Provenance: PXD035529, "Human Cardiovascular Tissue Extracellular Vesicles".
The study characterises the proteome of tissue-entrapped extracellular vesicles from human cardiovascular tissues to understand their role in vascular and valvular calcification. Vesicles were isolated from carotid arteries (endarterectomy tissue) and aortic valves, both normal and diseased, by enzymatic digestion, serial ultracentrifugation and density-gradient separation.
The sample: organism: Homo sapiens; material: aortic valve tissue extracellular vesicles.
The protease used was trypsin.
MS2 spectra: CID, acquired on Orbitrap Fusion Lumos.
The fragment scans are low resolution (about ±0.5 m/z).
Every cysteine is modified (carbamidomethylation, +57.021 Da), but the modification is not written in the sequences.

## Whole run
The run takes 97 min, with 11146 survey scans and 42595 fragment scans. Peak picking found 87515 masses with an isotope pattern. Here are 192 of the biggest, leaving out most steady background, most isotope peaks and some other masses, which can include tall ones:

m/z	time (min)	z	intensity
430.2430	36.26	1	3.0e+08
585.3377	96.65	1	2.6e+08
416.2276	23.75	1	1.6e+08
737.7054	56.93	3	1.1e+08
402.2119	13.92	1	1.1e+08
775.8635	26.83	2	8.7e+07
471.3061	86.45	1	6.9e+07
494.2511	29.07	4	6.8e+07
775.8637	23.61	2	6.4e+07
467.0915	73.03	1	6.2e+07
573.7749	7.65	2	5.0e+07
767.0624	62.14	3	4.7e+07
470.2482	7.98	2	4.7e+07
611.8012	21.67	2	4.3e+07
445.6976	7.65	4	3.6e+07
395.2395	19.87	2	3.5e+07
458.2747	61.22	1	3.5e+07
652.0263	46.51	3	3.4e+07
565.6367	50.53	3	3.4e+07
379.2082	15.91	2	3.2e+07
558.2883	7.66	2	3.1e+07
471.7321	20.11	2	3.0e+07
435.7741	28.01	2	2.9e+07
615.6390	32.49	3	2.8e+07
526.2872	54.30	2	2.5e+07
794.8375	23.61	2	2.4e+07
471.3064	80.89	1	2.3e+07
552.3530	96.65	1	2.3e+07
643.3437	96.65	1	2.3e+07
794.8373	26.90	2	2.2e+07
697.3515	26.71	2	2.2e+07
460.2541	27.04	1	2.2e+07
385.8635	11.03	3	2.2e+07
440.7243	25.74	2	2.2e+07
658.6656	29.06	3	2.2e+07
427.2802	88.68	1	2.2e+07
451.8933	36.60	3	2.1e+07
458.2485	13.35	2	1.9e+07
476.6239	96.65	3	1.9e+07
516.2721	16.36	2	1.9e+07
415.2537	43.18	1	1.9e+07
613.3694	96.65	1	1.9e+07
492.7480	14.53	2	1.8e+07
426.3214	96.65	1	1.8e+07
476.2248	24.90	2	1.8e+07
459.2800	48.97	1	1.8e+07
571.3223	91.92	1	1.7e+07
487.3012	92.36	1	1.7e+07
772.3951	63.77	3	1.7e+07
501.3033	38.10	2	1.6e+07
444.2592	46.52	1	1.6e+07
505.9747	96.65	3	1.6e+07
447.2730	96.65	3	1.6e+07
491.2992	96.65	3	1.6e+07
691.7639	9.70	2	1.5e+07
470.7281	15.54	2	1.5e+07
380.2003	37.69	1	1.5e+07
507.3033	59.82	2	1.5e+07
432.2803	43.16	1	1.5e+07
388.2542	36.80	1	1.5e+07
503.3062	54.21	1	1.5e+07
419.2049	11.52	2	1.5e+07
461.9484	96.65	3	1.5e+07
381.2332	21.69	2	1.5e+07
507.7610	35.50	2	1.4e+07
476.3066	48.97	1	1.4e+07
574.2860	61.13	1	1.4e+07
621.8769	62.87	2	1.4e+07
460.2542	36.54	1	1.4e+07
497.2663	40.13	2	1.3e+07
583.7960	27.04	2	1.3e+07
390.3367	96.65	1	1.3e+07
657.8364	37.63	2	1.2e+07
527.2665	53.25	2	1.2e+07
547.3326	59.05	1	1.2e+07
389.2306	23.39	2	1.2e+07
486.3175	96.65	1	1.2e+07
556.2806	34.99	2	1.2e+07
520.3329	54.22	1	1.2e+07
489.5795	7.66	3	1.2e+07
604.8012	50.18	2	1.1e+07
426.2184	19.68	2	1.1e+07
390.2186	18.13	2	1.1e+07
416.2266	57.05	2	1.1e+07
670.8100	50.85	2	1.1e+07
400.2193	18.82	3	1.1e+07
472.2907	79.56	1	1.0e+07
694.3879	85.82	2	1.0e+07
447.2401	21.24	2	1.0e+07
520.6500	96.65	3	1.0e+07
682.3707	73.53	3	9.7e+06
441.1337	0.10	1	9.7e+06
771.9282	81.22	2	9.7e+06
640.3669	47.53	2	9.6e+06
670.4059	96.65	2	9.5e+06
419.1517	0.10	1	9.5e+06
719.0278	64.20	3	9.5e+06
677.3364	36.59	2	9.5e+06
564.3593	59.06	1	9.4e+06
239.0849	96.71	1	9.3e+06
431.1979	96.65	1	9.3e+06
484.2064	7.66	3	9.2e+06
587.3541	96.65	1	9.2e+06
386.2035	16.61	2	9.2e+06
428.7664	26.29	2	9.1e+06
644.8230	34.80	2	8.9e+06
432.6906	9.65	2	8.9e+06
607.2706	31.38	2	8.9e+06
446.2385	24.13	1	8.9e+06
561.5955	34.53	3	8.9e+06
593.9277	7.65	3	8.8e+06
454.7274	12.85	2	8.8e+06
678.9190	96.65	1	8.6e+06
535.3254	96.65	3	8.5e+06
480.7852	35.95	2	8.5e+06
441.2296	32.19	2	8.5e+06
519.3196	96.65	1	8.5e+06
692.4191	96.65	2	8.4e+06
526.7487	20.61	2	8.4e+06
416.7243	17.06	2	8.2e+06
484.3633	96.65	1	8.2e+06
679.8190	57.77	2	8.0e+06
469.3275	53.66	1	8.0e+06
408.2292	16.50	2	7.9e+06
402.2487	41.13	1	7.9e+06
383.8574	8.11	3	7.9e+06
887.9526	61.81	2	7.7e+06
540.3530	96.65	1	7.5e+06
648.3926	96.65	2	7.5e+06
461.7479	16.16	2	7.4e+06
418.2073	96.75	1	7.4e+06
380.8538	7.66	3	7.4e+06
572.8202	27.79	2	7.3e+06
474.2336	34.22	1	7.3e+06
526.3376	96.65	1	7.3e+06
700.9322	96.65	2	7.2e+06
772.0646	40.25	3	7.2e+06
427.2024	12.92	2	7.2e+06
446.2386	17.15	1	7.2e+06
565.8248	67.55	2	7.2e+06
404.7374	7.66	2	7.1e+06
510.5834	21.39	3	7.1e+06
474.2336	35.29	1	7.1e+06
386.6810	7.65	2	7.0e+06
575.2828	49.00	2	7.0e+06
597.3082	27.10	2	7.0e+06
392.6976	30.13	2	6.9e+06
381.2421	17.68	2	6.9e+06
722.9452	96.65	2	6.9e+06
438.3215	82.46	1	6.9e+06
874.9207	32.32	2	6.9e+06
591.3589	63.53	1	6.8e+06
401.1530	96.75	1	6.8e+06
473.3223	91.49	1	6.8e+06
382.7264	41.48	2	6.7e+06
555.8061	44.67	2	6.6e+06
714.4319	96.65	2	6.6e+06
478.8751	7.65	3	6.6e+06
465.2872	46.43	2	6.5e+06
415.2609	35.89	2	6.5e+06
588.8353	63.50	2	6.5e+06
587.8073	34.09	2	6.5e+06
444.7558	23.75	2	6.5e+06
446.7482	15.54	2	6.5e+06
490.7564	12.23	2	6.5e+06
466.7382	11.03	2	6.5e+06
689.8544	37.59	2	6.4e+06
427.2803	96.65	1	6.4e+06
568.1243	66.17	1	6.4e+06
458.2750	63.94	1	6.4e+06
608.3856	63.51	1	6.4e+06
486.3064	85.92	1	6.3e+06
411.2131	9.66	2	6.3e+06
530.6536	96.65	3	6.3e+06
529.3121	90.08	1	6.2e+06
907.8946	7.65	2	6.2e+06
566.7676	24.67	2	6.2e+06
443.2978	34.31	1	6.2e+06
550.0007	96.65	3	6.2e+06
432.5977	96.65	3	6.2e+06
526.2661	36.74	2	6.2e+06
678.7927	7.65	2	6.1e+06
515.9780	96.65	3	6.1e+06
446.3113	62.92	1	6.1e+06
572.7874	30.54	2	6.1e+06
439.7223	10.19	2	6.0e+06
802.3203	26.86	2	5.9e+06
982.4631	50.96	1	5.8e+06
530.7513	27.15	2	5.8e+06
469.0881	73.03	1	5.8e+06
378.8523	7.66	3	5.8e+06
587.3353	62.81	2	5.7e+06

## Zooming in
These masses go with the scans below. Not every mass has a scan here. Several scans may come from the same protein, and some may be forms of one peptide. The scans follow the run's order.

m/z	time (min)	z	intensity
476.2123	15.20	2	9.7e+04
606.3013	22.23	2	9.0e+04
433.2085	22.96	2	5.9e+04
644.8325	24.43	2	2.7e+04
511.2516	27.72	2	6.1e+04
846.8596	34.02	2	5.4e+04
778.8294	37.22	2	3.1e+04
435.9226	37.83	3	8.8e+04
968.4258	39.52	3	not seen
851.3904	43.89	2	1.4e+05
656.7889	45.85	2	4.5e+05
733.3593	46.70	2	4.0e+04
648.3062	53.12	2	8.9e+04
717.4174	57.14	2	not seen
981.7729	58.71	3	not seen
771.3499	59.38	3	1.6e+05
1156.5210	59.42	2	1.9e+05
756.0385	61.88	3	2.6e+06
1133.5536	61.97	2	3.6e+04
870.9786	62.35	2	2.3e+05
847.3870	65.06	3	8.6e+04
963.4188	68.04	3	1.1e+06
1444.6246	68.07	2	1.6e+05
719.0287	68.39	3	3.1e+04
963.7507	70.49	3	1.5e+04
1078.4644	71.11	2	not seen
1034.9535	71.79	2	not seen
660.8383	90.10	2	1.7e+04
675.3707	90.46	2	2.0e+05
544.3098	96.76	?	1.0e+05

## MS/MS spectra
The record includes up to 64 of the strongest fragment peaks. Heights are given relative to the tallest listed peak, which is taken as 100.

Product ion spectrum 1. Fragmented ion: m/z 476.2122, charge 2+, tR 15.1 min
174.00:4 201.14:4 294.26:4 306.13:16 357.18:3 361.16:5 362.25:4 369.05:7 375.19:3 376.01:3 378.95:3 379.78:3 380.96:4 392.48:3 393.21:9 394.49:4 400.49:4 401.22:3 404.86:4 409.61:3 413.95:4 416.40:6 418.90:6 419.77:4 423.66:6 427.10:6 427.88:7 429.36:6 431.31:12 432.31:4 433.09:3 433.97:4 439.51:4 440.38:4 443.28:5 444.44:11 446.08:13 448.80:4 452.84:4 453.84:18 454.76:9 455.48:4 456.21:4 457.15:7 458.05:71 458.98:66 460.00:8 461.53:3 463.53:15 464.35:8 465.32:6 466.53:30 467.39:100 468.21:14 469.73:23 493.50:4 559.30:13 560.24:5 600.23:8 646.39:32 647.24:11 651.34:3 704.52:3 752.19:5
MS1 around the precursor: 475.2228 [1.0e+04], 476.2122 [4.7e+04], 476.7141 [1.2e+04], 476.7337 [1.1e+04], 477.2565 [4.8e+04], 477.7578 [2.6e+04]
Identified fragments:
306.13 b2+
361.16 y3+
375.19 b3-H2O+
393.21 b3+
467.39 prec-H2O++
559.30 y5+
560.24 y5+ 13C
646.39 y6+
647.24 y6+ 13C
Best match: SW(+31.99)SPTGER, fairly confident, 85%; else something else, doubtful, 15%
From: Hematopoietic progenitor cell antigen CD34 (CD34, P28906)

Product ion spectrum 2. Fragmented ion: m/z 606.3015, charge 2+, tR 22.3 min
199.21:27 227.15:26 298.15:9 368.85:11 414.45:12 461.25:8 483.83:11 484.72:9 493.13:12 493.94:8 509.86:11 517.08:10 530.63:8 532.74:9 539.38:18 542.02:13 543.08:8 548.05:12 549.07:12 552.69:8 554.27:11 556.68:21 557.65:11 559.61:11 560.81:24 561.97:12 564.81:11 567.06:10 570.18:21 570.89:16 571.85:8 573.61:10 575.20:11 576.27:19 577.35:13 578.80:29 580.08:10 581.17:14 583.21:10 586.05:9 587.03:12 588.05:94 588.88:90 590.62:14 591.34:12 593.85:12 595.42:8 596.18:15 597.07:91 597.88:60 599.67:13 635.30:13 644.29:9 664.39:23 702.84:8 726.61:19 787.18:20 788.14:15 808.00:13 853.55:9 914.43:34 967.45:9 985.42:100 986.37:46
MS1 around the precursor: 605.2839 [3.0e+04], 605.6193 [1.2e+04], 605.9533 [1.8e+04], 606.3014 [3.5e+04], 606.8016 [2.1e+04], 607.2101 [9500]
Identified fragments:
199.21 a2+
227.15 b2+
298.15 b3+
597.07 prec-H2O++
635.30 b6+
664.39 y6+
914.43 y8+
967.45 y9-H2O+
985.42 y9+
986.37 y9+ 13C
Best match: LIASM(+31.99)SSDSLR, fairly confident, 90%
From: Coagulation factor XIII A chain (F13A1, P00488)

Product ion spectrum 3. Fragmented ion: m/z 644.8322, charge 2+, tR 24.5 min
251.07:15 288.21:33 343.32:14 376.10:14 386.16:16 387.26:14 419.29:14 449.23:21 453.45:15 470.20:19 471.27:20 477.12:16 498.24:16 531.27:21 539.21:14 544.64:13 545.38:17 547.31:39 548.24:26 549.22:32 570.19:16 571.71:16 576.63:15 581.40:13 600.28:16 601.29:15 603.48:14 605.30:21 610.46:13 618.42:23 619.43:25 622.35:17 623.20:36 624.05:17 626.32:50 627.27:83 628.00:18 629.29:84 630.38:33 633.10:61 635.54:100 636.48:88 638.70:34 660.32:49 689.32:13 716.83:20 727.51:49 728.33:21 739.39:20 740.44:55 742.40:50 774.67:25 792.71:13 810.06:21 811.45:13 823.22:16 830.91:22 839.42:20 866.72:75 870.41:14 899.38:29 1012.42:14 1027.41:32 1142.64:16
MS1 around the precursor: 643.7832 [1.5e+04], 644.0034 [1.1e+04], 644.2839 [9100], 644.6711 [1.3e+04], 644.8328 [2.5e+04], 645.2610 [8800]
Identified fragments:
386.16 y3-H2O+
419.29 b4+
471.27 y8++
547.31 b5+
629.29 y5+
630.38 y5+ 13C
635.54 prec-H2O++
660.32 b6+
739.39 b7-H2O+
742.40 y6+
870.41 y7+
1142.64 b10+
Best match: AIM(+31.99)AQLPQEQK, fairly confident, 85%; else something else, doubtful, 15%
From: Catenin alpha-1 (CTNNA1, P35221)

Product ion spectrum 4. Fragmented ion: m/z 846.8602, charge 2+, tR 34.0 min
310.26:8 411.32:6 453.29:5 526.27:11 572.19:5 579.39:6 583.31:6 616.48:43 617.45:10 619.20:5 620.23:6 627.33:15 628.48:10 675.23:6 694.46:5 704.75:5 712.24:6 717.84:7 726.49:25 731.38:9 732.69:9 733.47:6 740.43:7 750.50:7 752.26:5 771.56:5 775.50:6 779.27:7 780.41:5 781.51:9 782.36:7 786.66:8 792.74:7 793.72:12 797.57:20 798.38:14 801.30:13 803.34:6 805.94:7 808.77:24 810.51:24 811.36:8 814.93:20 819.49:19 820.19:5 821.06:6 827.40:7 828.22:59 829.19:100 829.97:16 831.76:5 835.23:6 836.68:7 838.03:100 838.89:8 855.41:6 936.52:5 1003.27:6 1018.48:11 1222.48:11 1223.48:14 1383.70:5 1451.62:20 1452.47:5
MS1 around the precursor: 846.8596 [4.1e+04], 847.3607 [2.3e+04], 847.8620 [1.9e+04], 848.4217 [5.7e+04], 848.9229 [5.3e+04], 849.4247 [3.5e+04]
Identified fragments:
310.26 y2+
411.32 y3+
453.29 b5-H2O+
526.27 y4+
583.31 y9++
627.33 y5+
675.23 b7+
726.49 y13++
740.43 y6+
838.03 prec-H2O++
855.41 y7+
1018.48 y8+
1222.48 y10+
1383.70 b13+
1451.62 y13+
1452.47 y13+ 13C
Best match: QIGGDGM(+15.99)M(+31.99)DITDTYK, fairly confident, 90%
From: Coagulation factor XIII A chain (F13A1, P00488)

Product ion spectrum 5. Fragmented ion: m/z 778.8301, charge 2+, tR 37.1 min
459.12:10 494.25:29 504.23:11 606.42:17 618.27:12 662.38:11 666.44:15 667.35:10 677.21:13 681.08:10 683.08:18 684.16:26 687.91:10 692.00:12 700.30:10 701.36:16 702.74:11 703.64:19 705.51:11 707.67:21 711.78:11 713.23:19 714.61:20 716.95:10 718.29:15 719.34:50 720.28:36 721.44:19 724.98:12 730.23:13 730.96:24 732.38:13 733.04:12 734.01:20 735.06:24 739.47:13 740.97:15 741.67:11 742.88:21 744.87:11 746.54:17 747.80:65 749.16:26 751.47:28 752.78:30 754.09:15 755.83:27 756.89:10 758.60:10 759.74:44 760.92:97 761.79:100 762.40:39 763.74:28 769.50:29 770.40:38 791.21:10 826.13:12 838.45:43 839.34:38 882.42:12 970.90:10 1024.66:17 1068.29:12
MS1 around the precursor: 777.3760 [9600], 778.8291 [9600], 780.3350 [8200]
Identified fragments:
494.25 b5-H2O+
618.27 y7+
719.34 y8+
838.45 b7+
882.42 y9+
Best match: LGEDPYYTENGGGQG, leaning, 65%; else something else, doubtful, 35%
From: Hematopoietic progenitor cell antigen CD34 (CD34, P28906), if the peptide is right

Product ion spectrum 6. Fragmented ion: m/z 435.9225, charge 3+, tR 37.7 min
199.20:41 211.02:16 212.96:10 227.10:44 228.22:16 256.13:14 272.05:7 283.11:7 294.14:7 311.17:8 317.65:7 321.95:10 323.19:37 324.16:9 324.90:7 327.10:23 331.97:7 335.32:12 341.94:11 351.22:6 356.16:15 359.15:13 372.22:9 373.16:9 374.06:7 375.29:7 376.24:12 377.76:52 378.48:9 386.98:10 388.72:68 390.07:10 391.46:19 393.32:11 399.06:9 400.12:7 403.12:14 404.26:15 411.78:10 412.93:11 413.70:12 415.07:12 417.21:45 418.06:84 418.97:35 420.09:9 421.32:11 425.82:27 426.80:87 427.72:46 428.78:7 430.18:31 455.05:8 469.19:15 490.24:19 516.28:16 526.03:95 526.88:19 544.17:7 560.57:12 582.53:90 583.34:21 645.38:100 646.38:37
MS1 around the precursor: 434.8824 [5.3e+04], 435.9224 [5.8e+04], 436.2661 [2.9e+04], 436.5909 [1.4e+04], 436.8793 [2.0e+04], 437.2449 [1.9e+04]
Identified fragments:
199.20 a2+
227.10 b2+
272.05 y2+
404.26 b7++
421.32 b4+
430.18 prec-H2O+++
Best match: ILPPEKEGGLPR, tentative, 60%; else something else, tentative, 40%

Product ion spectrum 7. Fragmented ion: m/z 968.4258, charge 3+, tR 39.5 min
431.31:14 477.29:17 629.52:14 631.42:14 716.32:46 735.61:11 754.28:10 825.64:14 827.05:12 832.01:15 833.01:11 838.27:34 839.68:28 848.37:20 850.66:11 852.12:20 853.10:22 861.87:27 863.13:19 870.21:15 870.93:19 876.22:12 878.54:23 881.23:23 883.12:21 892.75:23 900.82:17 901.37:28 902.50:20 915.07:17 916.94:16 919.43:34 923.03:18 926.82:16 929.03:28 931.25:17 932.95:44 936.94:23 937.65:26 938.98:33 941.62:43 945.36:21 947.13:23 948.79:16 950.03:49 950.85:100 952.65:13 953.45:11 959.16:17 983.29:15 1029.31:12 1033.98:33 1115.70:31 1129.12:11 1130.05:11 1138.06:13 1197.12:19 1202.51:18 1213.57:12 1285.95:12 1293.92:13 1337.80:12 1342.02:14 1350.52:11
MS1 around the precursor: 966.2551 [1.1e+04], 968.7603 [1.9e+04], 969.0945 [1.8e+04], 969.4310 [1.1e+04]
Identified fragments:
716.32 y7+
838.27 b7+
983.29 y21++
1129.12 b23-H2O++
1138.06 b23++
1202.51 y13+
1350.52 b27++
Best match: LGEDPYYTENGGGQGYSSGPGTSPEAQGK, fairly confident, 90%
From: Hematopoietic progenitor cell antigen CD34 (CD34, P28906)

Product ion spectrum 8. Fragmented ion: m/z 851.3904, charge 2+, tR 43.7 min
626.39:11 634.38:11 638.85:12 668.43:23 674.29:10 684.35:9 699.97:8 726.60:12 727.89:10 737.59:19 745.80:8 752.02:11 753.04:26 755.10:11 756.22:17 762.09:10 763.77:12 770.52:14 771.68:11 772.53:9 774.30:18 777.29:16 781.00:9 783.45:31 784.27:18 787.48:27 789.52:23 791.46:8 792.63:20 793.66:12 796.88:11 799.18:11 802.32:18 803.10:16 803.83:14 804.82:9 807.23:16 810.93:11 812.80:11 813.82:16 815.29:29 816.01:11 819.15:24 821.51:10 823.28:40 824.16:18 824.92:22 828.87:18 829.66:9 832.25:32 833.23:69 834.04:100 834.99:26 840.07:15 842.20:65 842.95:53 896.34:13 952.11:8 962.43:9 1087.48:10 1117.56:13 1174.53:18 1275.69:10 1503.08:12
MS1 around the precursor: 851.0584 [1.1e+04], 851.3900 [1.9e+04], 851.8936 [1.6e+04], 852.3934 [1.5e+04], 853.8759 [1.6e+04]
Identified fragments:
626.39 b6-NH3+
668.43 y5+
752.02 y12++
783.45 y6+
784.27 y6+ 13C
787.48 y13++
789.52 b7-NH3+
842.20 prec-H2O++
896.34 y7+
1174.53 y9+
1275.69 y10+
Best match: QALNTDYLDSDYQR, confident, 99%
From: Endonuclease domain-containing 1 protein (ENDOD1, O94919)

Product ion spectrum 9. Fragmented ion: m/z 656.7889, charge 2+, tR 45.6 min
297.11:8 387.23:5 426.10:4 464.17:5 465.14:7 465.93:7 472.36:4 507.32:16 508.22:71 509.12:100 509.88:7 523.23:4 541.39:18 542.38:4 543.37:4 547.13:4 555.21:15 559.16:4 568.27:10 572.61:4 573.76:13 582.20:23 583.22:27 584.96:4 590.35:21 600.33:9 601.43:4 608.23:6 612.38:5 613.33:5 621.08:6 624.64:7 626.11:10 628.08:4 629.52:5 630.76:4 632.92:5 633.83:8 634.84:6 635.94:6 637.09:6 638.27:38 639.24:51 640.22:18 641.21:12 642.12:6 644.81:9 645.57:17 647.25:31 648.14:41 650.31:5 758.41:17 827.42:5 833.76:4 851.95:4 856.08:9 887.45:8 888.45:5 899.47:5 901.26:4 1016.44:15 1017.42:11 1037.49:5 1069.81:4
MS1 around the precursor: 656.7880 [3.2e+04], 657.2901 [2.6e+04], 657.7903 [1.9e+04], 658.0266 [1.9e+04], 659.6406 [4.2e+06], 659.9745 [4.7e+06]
Identified fragments:
297.11 y2+
387.23 b3+
426.10 y3+
555.21 y4+
648.14 prec-H2O++
758.41 b7+
887.45 b8+
888.45 b8+ 13C
1016.44 b9+
1017.42 b9+ 13C
Best match: VWTSGQVEEYD, tentative, 60%; else something else, tentative, 40%
From: Aquaporin-1 (AQP1, P29972), if the peptide is right

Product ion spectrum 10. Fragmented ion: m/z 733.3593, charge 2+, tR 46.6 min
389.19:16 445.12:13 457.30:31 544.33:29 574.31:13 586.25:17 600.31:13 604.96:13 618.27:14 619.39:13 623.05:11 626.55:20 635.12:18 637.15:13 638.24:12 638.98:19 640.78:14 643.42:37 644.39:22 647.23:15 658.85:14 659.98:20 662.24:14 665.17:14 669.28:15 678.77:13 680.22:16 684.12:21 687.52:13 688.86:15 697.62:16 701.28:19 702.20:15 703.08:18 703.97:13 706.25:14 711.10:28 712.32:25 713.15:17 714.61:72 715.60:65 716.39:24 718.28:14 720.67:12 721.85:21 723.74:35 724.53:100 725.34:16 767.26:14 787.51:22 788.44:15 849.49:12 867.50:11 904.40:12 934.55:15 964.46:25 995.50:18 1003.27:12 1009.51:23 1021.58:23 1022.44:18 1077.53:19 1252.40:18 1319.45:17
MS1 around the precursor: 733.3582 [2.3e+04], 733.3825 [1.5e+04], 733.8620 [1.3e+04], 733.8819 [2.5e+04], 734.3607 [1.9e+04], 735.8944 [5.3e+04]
Identified fragments:
389.19 b4+
724.53 prec-H2O++
849.49 y7+
964.46 y8+
1077.53 y9+
1319.45 b12+
Best match: ATSELDLEM(+15.99)EALK, confident, 99%
From: Platelet-derived growth factor receptor alpha (PDGFRA, P16234)

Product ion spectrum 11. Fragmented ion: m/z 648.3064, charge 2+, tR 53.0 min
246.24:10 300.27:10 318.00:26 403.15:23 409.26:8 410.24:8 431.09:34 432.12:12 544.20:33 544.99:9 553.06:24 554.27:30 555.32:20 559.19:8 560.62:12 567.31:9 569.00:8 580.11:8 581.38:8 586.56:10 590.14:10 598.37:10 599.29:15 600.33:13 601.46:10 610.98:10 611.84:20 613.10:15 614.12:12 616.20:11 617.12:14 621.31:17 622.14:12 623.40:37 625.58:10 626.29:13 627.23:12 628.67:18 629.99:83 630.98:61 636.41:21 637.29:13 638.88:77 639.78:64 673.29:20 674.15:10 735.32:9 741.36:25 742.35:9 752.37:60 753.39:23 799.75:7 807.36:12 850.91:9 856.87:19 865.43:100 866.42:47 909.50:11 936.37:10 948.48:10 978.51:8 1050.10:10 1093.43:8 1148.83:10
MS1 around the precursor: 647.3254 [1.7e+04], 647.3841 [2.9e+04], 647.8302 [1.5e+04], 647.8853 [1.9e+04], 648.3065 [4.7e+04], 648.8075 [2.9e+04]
Identified fragments:
246.24 y2+
318.00 b3+
403.15 a4+
409.26 y3+
431.09 b4+
432.12 b4+ 13C
544.20 b5+
623.40 y5+
638.88 prec-H2O++
673.29 b6+
674.15 b6+ 13C
735.32 y6-NH3+
752.37 y6+
753.39 y6+ 13C
865.43 y7+
866.42 y7+ 13C
978.51 y8+
1093.43 y9+
Best match: DSDIIEDVM(+31.99)VK, fairly confident, 90%
From: Endonuclease domain-containing 1 protein (ENDOD1, O94919)

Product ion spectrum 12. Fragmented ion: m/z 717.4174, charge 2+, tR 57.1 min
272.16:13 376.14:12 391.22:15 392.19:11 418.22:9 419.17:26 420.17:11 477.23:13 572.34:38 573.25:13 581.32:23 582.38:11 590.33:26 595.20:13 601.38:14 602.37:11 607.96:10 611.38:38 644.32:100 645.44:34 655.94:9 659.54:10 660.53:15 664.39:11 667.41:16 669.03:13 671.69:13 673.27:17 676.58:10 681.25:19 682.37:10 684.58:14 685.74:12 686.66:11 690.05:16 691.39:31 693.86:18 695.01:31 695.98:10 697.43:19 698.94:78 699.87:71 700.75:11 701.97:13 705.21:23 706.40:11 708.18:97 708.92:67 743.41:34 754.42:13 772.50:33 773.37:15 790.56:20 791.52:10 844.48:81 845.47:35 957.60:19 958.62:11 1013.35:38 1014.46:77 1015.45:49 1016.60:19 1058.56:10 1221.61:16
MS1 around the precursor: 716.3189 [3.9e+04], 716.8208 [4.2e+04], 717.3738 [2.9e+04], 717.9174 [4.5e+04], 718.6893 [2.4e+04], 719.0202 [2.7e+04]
Identified fragments:
376.14 b3+
418.22 y4+
477.23 b4+
572.34 b5-H2O+
573.25 b5-H2O+ 13C
590.33 b5+
611.38 y11++
644.32 y6+
645.44 y6+ 13C
691.39 b6+
708.18 prec-H2O++
743.41 y7+
772.50 b7-H2O+
773.37 b7-H2O+ 13C
790.56 b7+
791.52 b7+ 13C
844.48 y8+
845.47 y8+ 13C
957.60 y9+
958.62 y9+ 13C
1058.56 y10+
1221.61 y11+
Best match: LVYTLTVPEATVK, confident, 99%
From: Platelet-derived growth factor receptor alpha (PDGFRA, P16234)

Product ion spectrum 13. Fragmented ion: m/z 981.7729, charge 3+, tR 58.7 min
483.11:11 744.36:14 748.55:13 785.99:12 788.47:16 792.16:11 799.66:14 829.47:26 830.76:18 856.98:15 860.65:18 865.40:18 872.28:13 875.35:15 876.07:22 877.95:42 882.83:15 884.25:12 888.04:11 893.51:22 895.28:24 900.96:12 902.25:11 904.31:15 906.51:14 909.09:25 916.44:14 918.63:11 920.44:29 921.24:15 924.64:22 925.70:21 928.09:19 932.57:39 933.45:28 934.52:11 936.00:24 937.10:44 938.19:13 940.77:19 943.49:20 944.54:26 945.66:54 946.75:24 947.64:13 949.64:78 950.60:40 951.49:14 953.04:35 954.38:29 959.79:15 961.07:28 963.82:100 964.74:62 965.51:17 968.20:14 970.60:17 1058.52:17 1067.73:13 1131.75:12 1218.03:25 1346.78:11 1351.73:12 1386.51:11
Identified fragments:
829.47 y7+
1131.75 b19++
1386.51 b11+
Best match: RM(+15.99)VEYEEAQAYADDNSLLFM(+15.99)ETSAK, fairly confident, 90%
From: Ras-related protein Rab-5B (RAB5B, P61020)

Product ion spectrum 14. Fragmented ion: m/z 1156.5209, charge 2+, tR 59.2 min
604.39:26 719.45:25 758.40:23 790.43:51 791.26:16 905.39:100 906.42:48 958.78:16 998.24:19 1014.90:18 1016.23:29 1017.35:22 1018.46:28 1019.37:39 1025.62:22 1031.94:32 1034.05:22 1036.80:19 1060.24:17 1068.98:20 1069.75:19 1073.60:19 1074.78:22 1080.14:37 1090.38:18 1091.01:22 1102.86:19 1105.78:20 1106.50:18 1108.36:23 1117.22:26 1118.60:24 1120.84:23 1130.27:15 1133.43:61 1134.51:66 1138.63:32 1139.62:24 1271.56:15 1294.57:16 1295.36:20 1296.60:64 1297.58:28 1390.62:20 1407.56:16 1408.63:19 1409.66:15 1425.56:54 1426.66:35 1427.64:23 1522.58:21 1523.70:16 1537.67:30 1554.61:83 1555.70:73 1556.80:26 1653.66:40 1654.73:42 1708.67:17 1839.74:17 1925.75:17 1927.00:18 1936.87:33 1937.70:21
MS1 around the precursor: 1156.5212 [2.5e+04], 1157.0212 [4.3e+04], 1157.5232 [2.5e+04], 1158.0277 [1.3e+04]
Identified fragments:
604.39 y5+
719.45 y6+
758.40 b7+
790.43 y7+
791.26 y7+ 13C
905.39 y8+
906.42 y8+ 13C
1018.46 y9+
1133.43 y10+
1294.57 b11+
1296.60 y11+
1297.58 y11+ 13C
1390.62 b12-NH3+
1407.56 b12+ or y12-H2O+
1408.63 y12-NH3+
1409.66 y12-NH3+ 13C
1425.56 y12+
1426.66 y12+ 13C
1522.58 b13+
1523.70 b13+ 13C
1554.61 y13+
1555.70 y13+ 13C
1653.66 y14+
1654.73 y14+ 13C
1708.67 b15+
1925.75 y17+
1936.87 b17+
1937.70 b17+ 13C
Best match: VWTSGQVEEYDLDADDINSR, confident, 99%
From: Aquaporin-1 (AQP1, P29972)

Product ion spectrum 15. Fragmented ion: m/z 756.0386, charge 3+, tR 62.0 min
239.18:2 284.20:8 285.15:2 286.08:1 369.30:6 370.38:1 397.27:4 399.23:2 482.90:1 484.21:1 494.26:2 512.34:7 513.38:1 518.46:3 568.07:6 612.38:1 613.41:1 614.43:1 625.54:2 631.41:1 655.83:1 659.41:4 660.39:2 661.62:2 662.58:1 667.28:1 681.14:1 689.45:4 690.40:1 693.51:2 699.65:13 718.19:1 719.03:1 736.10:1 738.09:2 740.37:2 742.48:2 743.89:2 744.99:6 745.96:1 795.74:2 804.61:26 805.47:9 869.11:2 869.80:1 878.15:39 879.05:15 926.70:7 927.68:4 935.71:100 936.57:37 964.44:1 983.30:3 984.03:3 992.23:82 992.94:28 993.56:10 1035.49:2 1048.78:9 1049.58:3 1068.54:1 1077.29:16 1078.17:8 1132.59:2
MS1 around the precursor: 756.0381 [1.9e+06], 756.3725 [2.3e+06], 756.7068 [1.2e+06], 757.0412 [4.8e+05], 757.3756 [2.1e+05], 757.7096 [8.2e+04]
Identified fragments:
284.20 b3+
369.30 a4+
397.27 b4+
512.34 b5+
513.38 b5+ 13C
518.46 y9++
568.07 y10++
659.41 b6+
660.39 b6+ 13C
689.45 y12++
699.65 y18+++
744.99 y13-H2O++
804.61 y14++
878.15 y15++
935.71 y16++
992.23 y17++
1035.49 y9+
1048.78 y18++
1077.29 y19++
Best match: LGILDFTEQDVASHQSYSQK, confident, 99%
From: Hematopoietic progenitor cell antigen CD34 (CD34, P28906)

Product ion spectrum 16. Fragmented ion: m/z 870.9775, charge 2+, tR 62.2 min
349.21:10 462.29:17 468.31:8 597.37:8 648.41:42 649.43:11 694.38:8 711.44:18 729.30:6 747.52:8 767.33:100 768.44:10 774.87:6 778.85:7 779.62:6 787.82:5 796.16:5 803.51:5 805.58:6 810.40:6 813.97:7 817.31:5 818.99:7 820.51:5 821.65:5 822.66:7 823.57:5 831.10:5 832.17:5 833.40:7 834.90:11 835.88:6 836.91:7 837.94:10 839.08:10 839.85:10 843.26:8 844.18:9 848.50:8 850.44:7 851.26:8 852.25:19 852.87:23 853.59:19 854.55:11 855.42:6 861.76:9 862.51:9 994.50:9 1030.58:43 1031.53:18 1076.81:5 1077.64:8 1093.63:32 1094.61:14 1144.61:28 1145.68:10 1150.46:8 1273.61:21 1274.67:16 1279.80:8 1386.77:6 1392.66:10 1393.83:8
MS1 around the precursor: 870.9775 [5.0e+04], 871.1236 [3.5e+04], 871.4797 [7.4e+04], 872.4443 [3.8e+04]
Identified fragments:
349.21 y3+
462.29 y4+
468.31 b5+
597.37 b6+
648.41 y6+
649.43 y6+ 13C
694.38 b7-NH3+
711.44 b7+
747.52 y7+
778.85 y15++
994.50 b10+
1030.58 y10+
1031.53 y10+ 13C
1093.63 b11+
1094.61 b11+ 13C
1144.61 y11+
1145.68 y11+ 13C
1273.61 y12+
1274.67 y12+ 13C
1279.80 b13+
1386.77 y13+
1392.66 b14+
1393.83 b14+ 13C
Best match: AIVAIENPADVSVISSR, confident, 99%
From: Small ribosomal subunit protein uS2 (RPSA, P08865) (or a close relative)

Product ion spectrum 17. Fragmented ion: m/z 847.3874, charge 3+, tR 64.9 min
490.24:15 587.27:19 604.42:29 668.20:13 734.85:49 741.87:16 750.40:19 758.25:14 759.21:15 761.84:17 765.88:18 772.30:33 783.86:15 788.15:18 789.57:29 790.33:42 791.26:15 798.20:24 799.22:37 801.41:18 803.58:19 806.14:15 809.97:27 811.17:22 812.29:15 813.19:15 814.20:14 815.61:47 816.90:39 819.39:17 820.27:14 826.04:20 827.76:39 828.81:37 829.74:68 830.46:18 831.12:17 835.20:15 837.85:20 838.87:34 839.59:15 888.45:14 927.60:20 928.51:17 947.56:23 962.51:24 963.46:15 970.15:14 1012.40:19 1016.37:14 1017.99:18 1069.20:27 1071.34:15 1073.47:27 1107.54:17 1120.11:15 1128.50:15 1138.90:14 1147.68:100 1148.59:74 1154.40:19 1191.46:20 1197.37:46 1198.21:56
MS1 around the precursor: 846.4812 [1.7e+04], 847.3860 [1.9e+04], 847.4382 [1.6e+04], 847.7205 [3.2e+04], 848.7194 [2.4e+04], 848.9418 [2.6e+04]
Identified fragments:
490.24 y4+
587.27 y5-NH3+
604.42 y5+
758.25 b7+
761.84 b13++
827.76 y14++
947.56 y8+
1016.37 b9+
1147.68 b20++
1197.37 b21++
Best match: VWTSGQVEEYDLDADDINSRVE, leaning, 70%; else something else, doubtful, 30%
From: Aquaporin-1 (AQP1, P29972), if the peptide is right

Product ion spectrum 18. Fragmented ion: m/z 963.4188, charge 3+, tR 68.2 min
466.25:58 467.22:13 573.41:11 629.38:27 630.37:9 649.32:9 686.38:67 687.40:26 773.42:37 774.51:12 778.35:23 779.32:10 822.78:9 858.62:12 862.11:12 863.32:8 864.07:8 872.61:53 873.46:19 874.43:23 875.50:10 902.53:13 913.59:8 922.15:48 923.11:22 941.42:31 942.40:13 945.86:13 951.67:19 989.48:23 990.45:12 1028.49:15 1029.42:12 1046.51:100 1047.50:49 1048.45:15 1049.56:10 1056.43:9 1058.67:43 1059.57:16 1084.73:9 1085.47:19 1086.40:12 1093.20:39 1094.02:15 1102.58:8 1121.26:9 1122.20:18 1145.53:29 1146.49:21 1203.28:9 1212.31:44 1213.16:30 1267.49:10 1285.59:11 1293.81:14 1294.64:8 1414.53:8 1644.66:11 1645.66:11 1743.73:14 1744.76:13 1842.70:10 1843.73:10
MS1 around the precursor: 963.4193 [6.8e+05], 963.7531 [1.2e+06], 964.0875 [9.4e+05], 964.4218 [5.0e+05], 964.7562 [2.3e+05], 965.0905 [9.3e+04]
Identified fragments:
466.25 y3+
467.22 y3+ 13C
573.41 y10++
629.38 y4+
630.37 y4+ 13C
649.32 b5+
686.38 y5+
687.40 y5+ 13C
773.42 y6+
774.51 y6+ 13C
778.35 b6+
779.32 b6+ 13C
822.78 b14++
872.61 b15++
874.43 y7+
875.50 y7+ 13C
902.53 y16++
922.15 b16++
941.42 b7+
942.40 b7+ 13C
945.86 y17++
989.48 y8+
990.45 y8+ 13C
1028.49 y9-H2O+
1046.51 y9+
1047.50 y9+ 13C
1056.43 y19++
1058.67 b19++
1085.47 b9+
1086.40 b9+ 13C
1093.20 b20-H2O++
1145.53 y10+
1146.49 y10+ 13C
1203.28 b22-H2O++
1212.31 b22++
1267.49 b11-H2O+
1285.59 b11+
1293.81 b23++
1414.53 b12+
1644.66 b14+
1645.66 b14+ 13C
1743.73 b15+
1744.76 b15+ 13C
1842.70 b16+
1843.73 b16+ 13C
Best match: QVYEEEYGSSLEDDVVGDTSGYYQR, confident, 99%
From: Annexin A5 (ANXA5, P08758)

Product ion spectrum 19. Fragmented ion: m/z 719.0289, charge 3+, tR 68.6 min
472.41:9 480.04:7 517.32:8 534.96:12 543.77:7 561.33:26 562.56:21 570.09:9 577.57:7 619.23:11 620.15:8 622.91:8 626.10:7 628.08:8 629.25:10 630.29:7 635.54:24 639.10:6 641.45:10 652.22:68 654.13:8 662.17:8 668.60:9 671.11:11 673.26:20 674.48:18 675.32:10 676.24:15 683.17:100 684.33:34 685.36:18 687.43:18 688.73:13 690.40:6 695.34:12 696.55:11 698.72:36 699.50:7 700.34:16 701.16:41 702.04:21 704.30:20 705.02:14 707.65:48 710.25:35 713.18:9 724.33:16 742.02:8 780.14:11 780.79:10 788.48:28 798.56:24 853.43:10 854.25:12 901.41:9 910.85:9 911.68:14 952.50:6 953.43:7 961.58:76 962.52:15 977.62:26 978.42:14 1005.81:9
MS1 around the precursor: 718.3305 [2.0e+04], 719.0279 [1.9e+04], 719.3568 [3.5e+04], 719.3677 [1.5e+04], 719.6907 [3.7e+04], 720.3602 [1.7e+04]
Identified fragments:
534.96 b9++
561.33 y5+
628.08 b11++
780.14 y14++
788.48 y7+
853.43 y15++ or b15-H2O++
901.41 y8+ or y16-H2O++
Best match: AYTNFDAERDALNIETAIK, doubtful, 30%; else QADTTQYVPM(+31.99)LERKEVSK, doubtful, 20%; else something else, tentative, 50%
More than one sequence is compatible with the scan.
From: Annexin A2 (ANXA2, P07355) (or a close relative), if the peptide is right

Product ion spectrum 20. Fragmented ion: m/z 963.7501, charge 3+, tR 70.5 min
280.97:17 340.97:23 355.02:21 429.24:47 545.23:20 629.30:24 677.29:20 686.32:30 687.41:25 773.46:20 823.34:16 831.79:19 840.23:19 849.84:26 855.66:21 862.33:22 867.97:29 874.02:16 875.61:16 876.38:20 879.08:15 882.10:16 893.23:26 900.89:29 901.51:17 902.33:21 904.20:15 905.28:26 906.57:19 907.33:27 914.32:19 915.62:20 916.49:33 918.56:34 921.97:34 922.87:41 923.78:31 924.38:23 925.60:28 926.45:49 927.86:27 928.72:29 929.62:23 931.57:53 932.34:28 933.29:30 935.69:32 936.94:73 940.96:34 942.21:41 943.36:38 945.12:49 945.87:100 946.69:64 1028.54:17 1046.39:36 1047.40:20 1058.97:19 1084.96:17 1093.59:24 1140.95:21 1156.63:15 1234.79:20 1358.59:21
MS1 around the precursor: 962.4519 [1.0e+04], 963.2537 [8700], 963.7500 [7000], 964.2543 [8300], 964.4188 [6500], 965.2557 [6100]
Identified fragments:
629.30 y4+
686.32 y5+
773.46 y6+
902.33 y16++
921.97 b16++
924.38 b7-NH3+
945.87 y17++
1046.39 y9+
1047.40 y9+ 13C
Best match: QVYEEEYGSSLEDDVVGDTSGYYQR with an M+1 precursor, leaning, 65%; else Q(+0.98)VYEEEYGSSLEDDVVGDTSGYYQR, doubtful, 20%; else something else, doubtful, 15%
Deamidation and a 13C precursor both add about 1 Da.
From: Annexin A5 (ANXA5, P08758)

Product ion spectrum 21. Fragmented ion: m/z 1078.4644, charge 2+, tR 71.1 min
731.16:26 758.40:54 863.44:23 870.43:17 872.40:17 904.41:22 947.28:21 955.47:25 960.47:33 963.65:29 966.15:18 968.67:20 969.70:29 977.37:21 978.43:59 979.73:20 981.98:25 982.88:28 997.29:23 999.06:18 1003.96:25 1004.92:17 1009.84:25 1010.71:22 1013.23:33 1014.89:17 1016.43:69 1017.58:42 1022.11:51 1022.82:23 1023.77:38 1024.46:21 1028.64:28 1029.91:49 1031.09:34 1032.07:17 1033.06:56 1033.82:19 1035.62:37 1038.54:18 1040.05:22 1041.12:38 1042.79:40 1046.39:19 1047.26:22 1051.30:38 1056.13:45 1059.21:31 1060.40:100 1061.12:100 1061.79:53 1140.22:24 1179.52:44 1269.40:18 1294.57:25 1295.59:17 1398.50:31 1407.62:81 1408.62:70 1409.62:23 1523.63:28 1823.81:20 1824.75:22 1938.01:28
Against scan 14, the neutral mass is about 156.11 Da lighter. Shared peaks include scan 14's b7+ and b11+. Shifted by that mass: that scan's y10+ to 977.37 (y9+ here), y12+ to 1269.40 (y11+ here), y13+ to 1398.50 (y12+ here).
Identified fragments:
731.16 y7-H2O+
758.40 b7+
870.43 b8-NH3+
977.37 y9+
1016.43 b9+
1017.58 b9+ 13C
1179.52 b10+
1269.40 y11+
1294.57 b11+
1295.59 b11+ 13C
1398.50 y12+
1407.62 b12+
1408.62 b12+ 13C
1823.81 b16+
1824.75 b16+ 13C
Best match: VWTSGQVEEYDLDADDINS, fairly confident, 85%; else something else, doubtful, 15%
From: Aquaporin-1 (AQP1, P29972)

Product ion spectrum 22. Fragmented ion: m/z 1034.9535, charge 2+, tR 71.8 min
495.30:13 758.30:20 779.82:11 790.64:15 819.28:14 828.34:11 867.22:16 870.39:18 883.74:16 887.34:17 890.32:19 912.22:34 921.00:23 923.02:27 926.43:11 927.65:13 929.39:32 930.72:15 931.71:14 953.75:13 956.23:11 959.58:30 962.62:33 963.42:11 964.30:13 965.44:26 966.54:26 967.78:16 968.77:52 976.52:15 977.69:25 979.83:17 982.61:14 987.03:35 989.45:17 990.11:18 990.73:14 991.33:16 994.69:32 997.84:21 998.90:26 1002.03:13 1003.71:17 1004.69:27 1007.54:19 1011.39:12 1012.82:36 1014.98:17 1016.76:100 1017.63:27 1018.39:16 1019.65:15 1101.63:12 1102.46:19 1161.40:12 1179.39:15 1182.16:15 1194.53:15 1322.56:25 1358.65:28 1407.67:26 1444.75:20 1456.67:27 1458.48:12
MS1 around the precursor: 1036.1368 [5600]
Compared with scan 21, this peptide measures about 87.02 Da lighter. Recurring here: that scan's b7+, b9+, b10+ and b12+. Moved by the same mass: scan 21's y9+ to 890.32 (y8+ here).
Identified fragments:
758.30 b7+
870.39 b8-NH3+
887.34 b8+
890.32 y8+
1016.76 b9+
1017.63 b9+ 13C
1179.39 b10+
1407.67 b12+
Best match: VWTSGQVEEYDLDADDIN, tentative, 50%; else something else, tentative, 50%
From: Aquaporin-1 (AQP1, P29972), if the peptide is right

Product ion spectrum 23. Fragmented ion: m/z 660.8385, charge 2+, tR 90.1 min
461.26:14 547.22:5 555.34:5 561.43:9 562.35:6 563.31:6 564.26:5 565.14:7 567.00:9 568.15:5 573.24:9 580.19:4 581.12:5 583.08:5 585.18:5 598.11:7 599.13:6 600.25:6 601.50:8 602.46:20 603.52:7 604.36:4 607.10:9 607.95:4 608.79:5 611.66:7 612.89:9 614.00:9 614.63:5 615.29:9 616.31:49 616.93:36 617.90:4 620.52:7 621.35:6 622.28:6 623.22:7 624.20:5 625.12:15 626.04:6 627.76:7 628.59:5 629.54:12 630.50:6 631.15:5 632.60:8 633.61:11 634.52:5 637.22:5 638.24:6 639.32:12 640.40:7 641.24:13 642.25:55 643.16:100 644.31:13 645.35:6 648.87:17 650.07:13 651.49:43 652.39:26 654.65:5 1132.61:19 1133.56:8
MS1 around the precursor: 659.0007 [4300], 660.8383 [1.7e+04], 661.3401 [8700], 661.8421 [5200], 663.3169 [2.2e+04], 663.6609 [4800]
Identified fragments:
561.43 y5+
641.24 b6-H2O+
651.49 prec-H2O++
1132.61 b10+
1133.56 b10+ 13C
Best match: LGILDFTEQDVA, tentative, 60%; else something else, tentative, 40%
From: Hematopoietic progenitor cell antigen CD34 (CD34, P28906), if the peptide is right

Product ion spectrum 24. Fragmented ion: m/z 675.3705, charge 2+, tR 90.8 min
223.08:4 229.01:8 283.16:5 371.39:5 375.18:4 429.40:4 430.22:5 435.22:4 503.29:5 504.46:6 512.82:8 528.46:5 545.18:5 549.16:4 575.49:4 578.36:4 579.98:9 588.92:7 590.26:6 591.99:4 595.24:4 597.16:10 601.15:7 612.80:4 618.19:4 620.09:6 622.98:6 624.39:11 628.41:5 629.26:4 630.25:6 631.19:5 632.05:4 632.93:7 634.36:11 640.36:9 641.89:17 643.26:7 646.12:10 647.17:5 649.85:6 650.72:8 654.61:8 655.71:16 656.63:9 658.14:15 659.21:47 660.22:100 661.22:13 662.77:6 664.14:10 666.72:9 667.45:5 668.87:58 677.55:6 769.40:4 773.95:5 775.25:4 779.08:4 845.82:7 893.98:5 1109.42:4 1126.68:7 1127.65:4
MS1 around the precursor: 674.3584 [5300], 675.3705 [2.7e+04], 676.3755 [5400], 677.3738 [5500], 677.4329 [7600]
Identified fragments:
229.01 b2+
375.18 y3+
643.26 b5-H2O+
Best match: EVLRM(+31.99)RGTISR, doubtful, 35%; else something else, leaning, 65%
From: Small ribosomal subunit protein uS2 (RPSA, P08865) (or a close relative), if the peptide is right

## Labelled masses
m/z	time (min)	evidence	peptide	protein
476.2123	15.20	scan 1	SW(+31.99)SPTGER	CD34
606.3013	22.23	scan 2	LIASM(+31.99)SSDSLR	F13A1
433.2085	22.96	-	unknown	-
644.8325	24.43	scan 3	AIM(+31.99)AQLPQEQK	CTNNA1
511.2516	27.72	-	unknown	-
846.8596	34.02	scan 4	QIGGDGM(+15.99)M(+31.99)DITDTYK	F13A1
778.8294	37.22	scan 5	LGEDPYYTENGGGQG (uncertain)	CD34, if the peptide is right
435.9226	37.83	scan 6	ILPPEKEGGLPR (uncertain)	-
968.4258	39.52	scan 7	LGEDPYYTENGGGQGYSSGPGTSPEAQGK	CD34
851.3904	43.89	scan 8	QALNTDYLDSDYQR	ENDOD1
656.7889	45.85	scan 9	VWTSGQVEEYD (uncertain)	AQP1, if the peptide is right
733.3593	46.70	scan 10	ATSELDLEM(+15.99)EALK	PDGFRA
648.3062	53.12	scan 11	DSDIIEDVM(+31.99)VK	ENDOD1
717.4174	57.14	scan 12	LVYTLTVPEATVK	PDGFRA
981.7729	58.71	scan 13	RM(+15.99)VEYEEAQAYADDNSLLFM(+15.99)ETSAK	RAB5B
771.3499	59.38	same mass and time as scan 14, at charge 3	VWTSGQVEEYDLDADDINSR	AQP1
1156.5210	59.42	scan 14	VWTSGQVEEYDLDADDINSR	AQP1
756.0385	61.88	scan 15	LGILDFTEQDVASHQSYSQK	CD34
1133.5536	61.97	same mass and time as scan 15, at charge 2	LGILDFTEQDVASHQSYSQK	CD34
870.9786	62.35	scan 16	AIVAIENPADVSVISSR	RPSA (or a close relative)
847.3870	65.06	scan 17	VWTSGQVEEYDLDADDINSRVE (uncertain)	AQP1, if the peptide is right
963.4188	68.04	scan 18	QVYEEEYGSSLEDDVVGDTSGYYQR	ANXA5
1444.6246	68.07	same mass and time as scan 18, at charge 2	QVYEEEYGSSLEDDVVGDTSGYYQR	ANXA5
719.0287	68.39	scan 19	AYTNFDAERDALNIETAIK (only a guess)	ANXA2 (or a close relative), if the peptide is right
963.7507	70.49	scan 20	QVYEEEYGSSLEDDVVGDTSGYYQR with an M+1 precursor (uncertain)	ANXA5
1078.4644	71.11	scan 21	VWTSGQVEEYDLDADDINS	AQP1
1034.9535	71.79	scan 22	VWTSGQVEEYDLDADDIN (uncertain)	AQP1, if the peptide is right
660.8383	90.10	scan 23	LGILDFTEQDVA (uncertain)	CD34, if the peptide is right
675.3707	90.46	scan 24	EVLRM(+31.99)RGTISR (only a guess)	RPSA (or a close relative), if the peptide is right
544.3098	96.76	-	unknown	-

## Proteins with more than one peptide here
- Scans 1, 7 and 15: 3 peptides of Hematopoietic progenitor cell antigen CD34 (CD34, P28906). These scans cover residues 270-289 and 316-352 of its 385 residues. Scans 5 and 23 may belong here too.
- Scans 2 and 4: 2 peptides of Coagulation factor XIII A chain (F13A1, P00488). These scans cover residues 469-483 and 706-716 of its 732 residues.
- Scans 8 and 11: 2 peptides of Endonuclease domain-containing 1 protein (ENDOD1, O94919). These scans cover residues 128-141 and 242-252 of its 500 residues.
- Scans 10 and 12: 2 peptides of Platelet-derived growth factor receptor alpha (PDGFRA, P16234). These scans cover residues 210-222 and 271-283 of its 1089 residues.
- Scans 14 and 21: 2 peptides of Aquaporin-1 (AQP1, P29972). These scans cover residues 244-263 of its 269 residues. Scans 9, 17 and 22 may belong here too.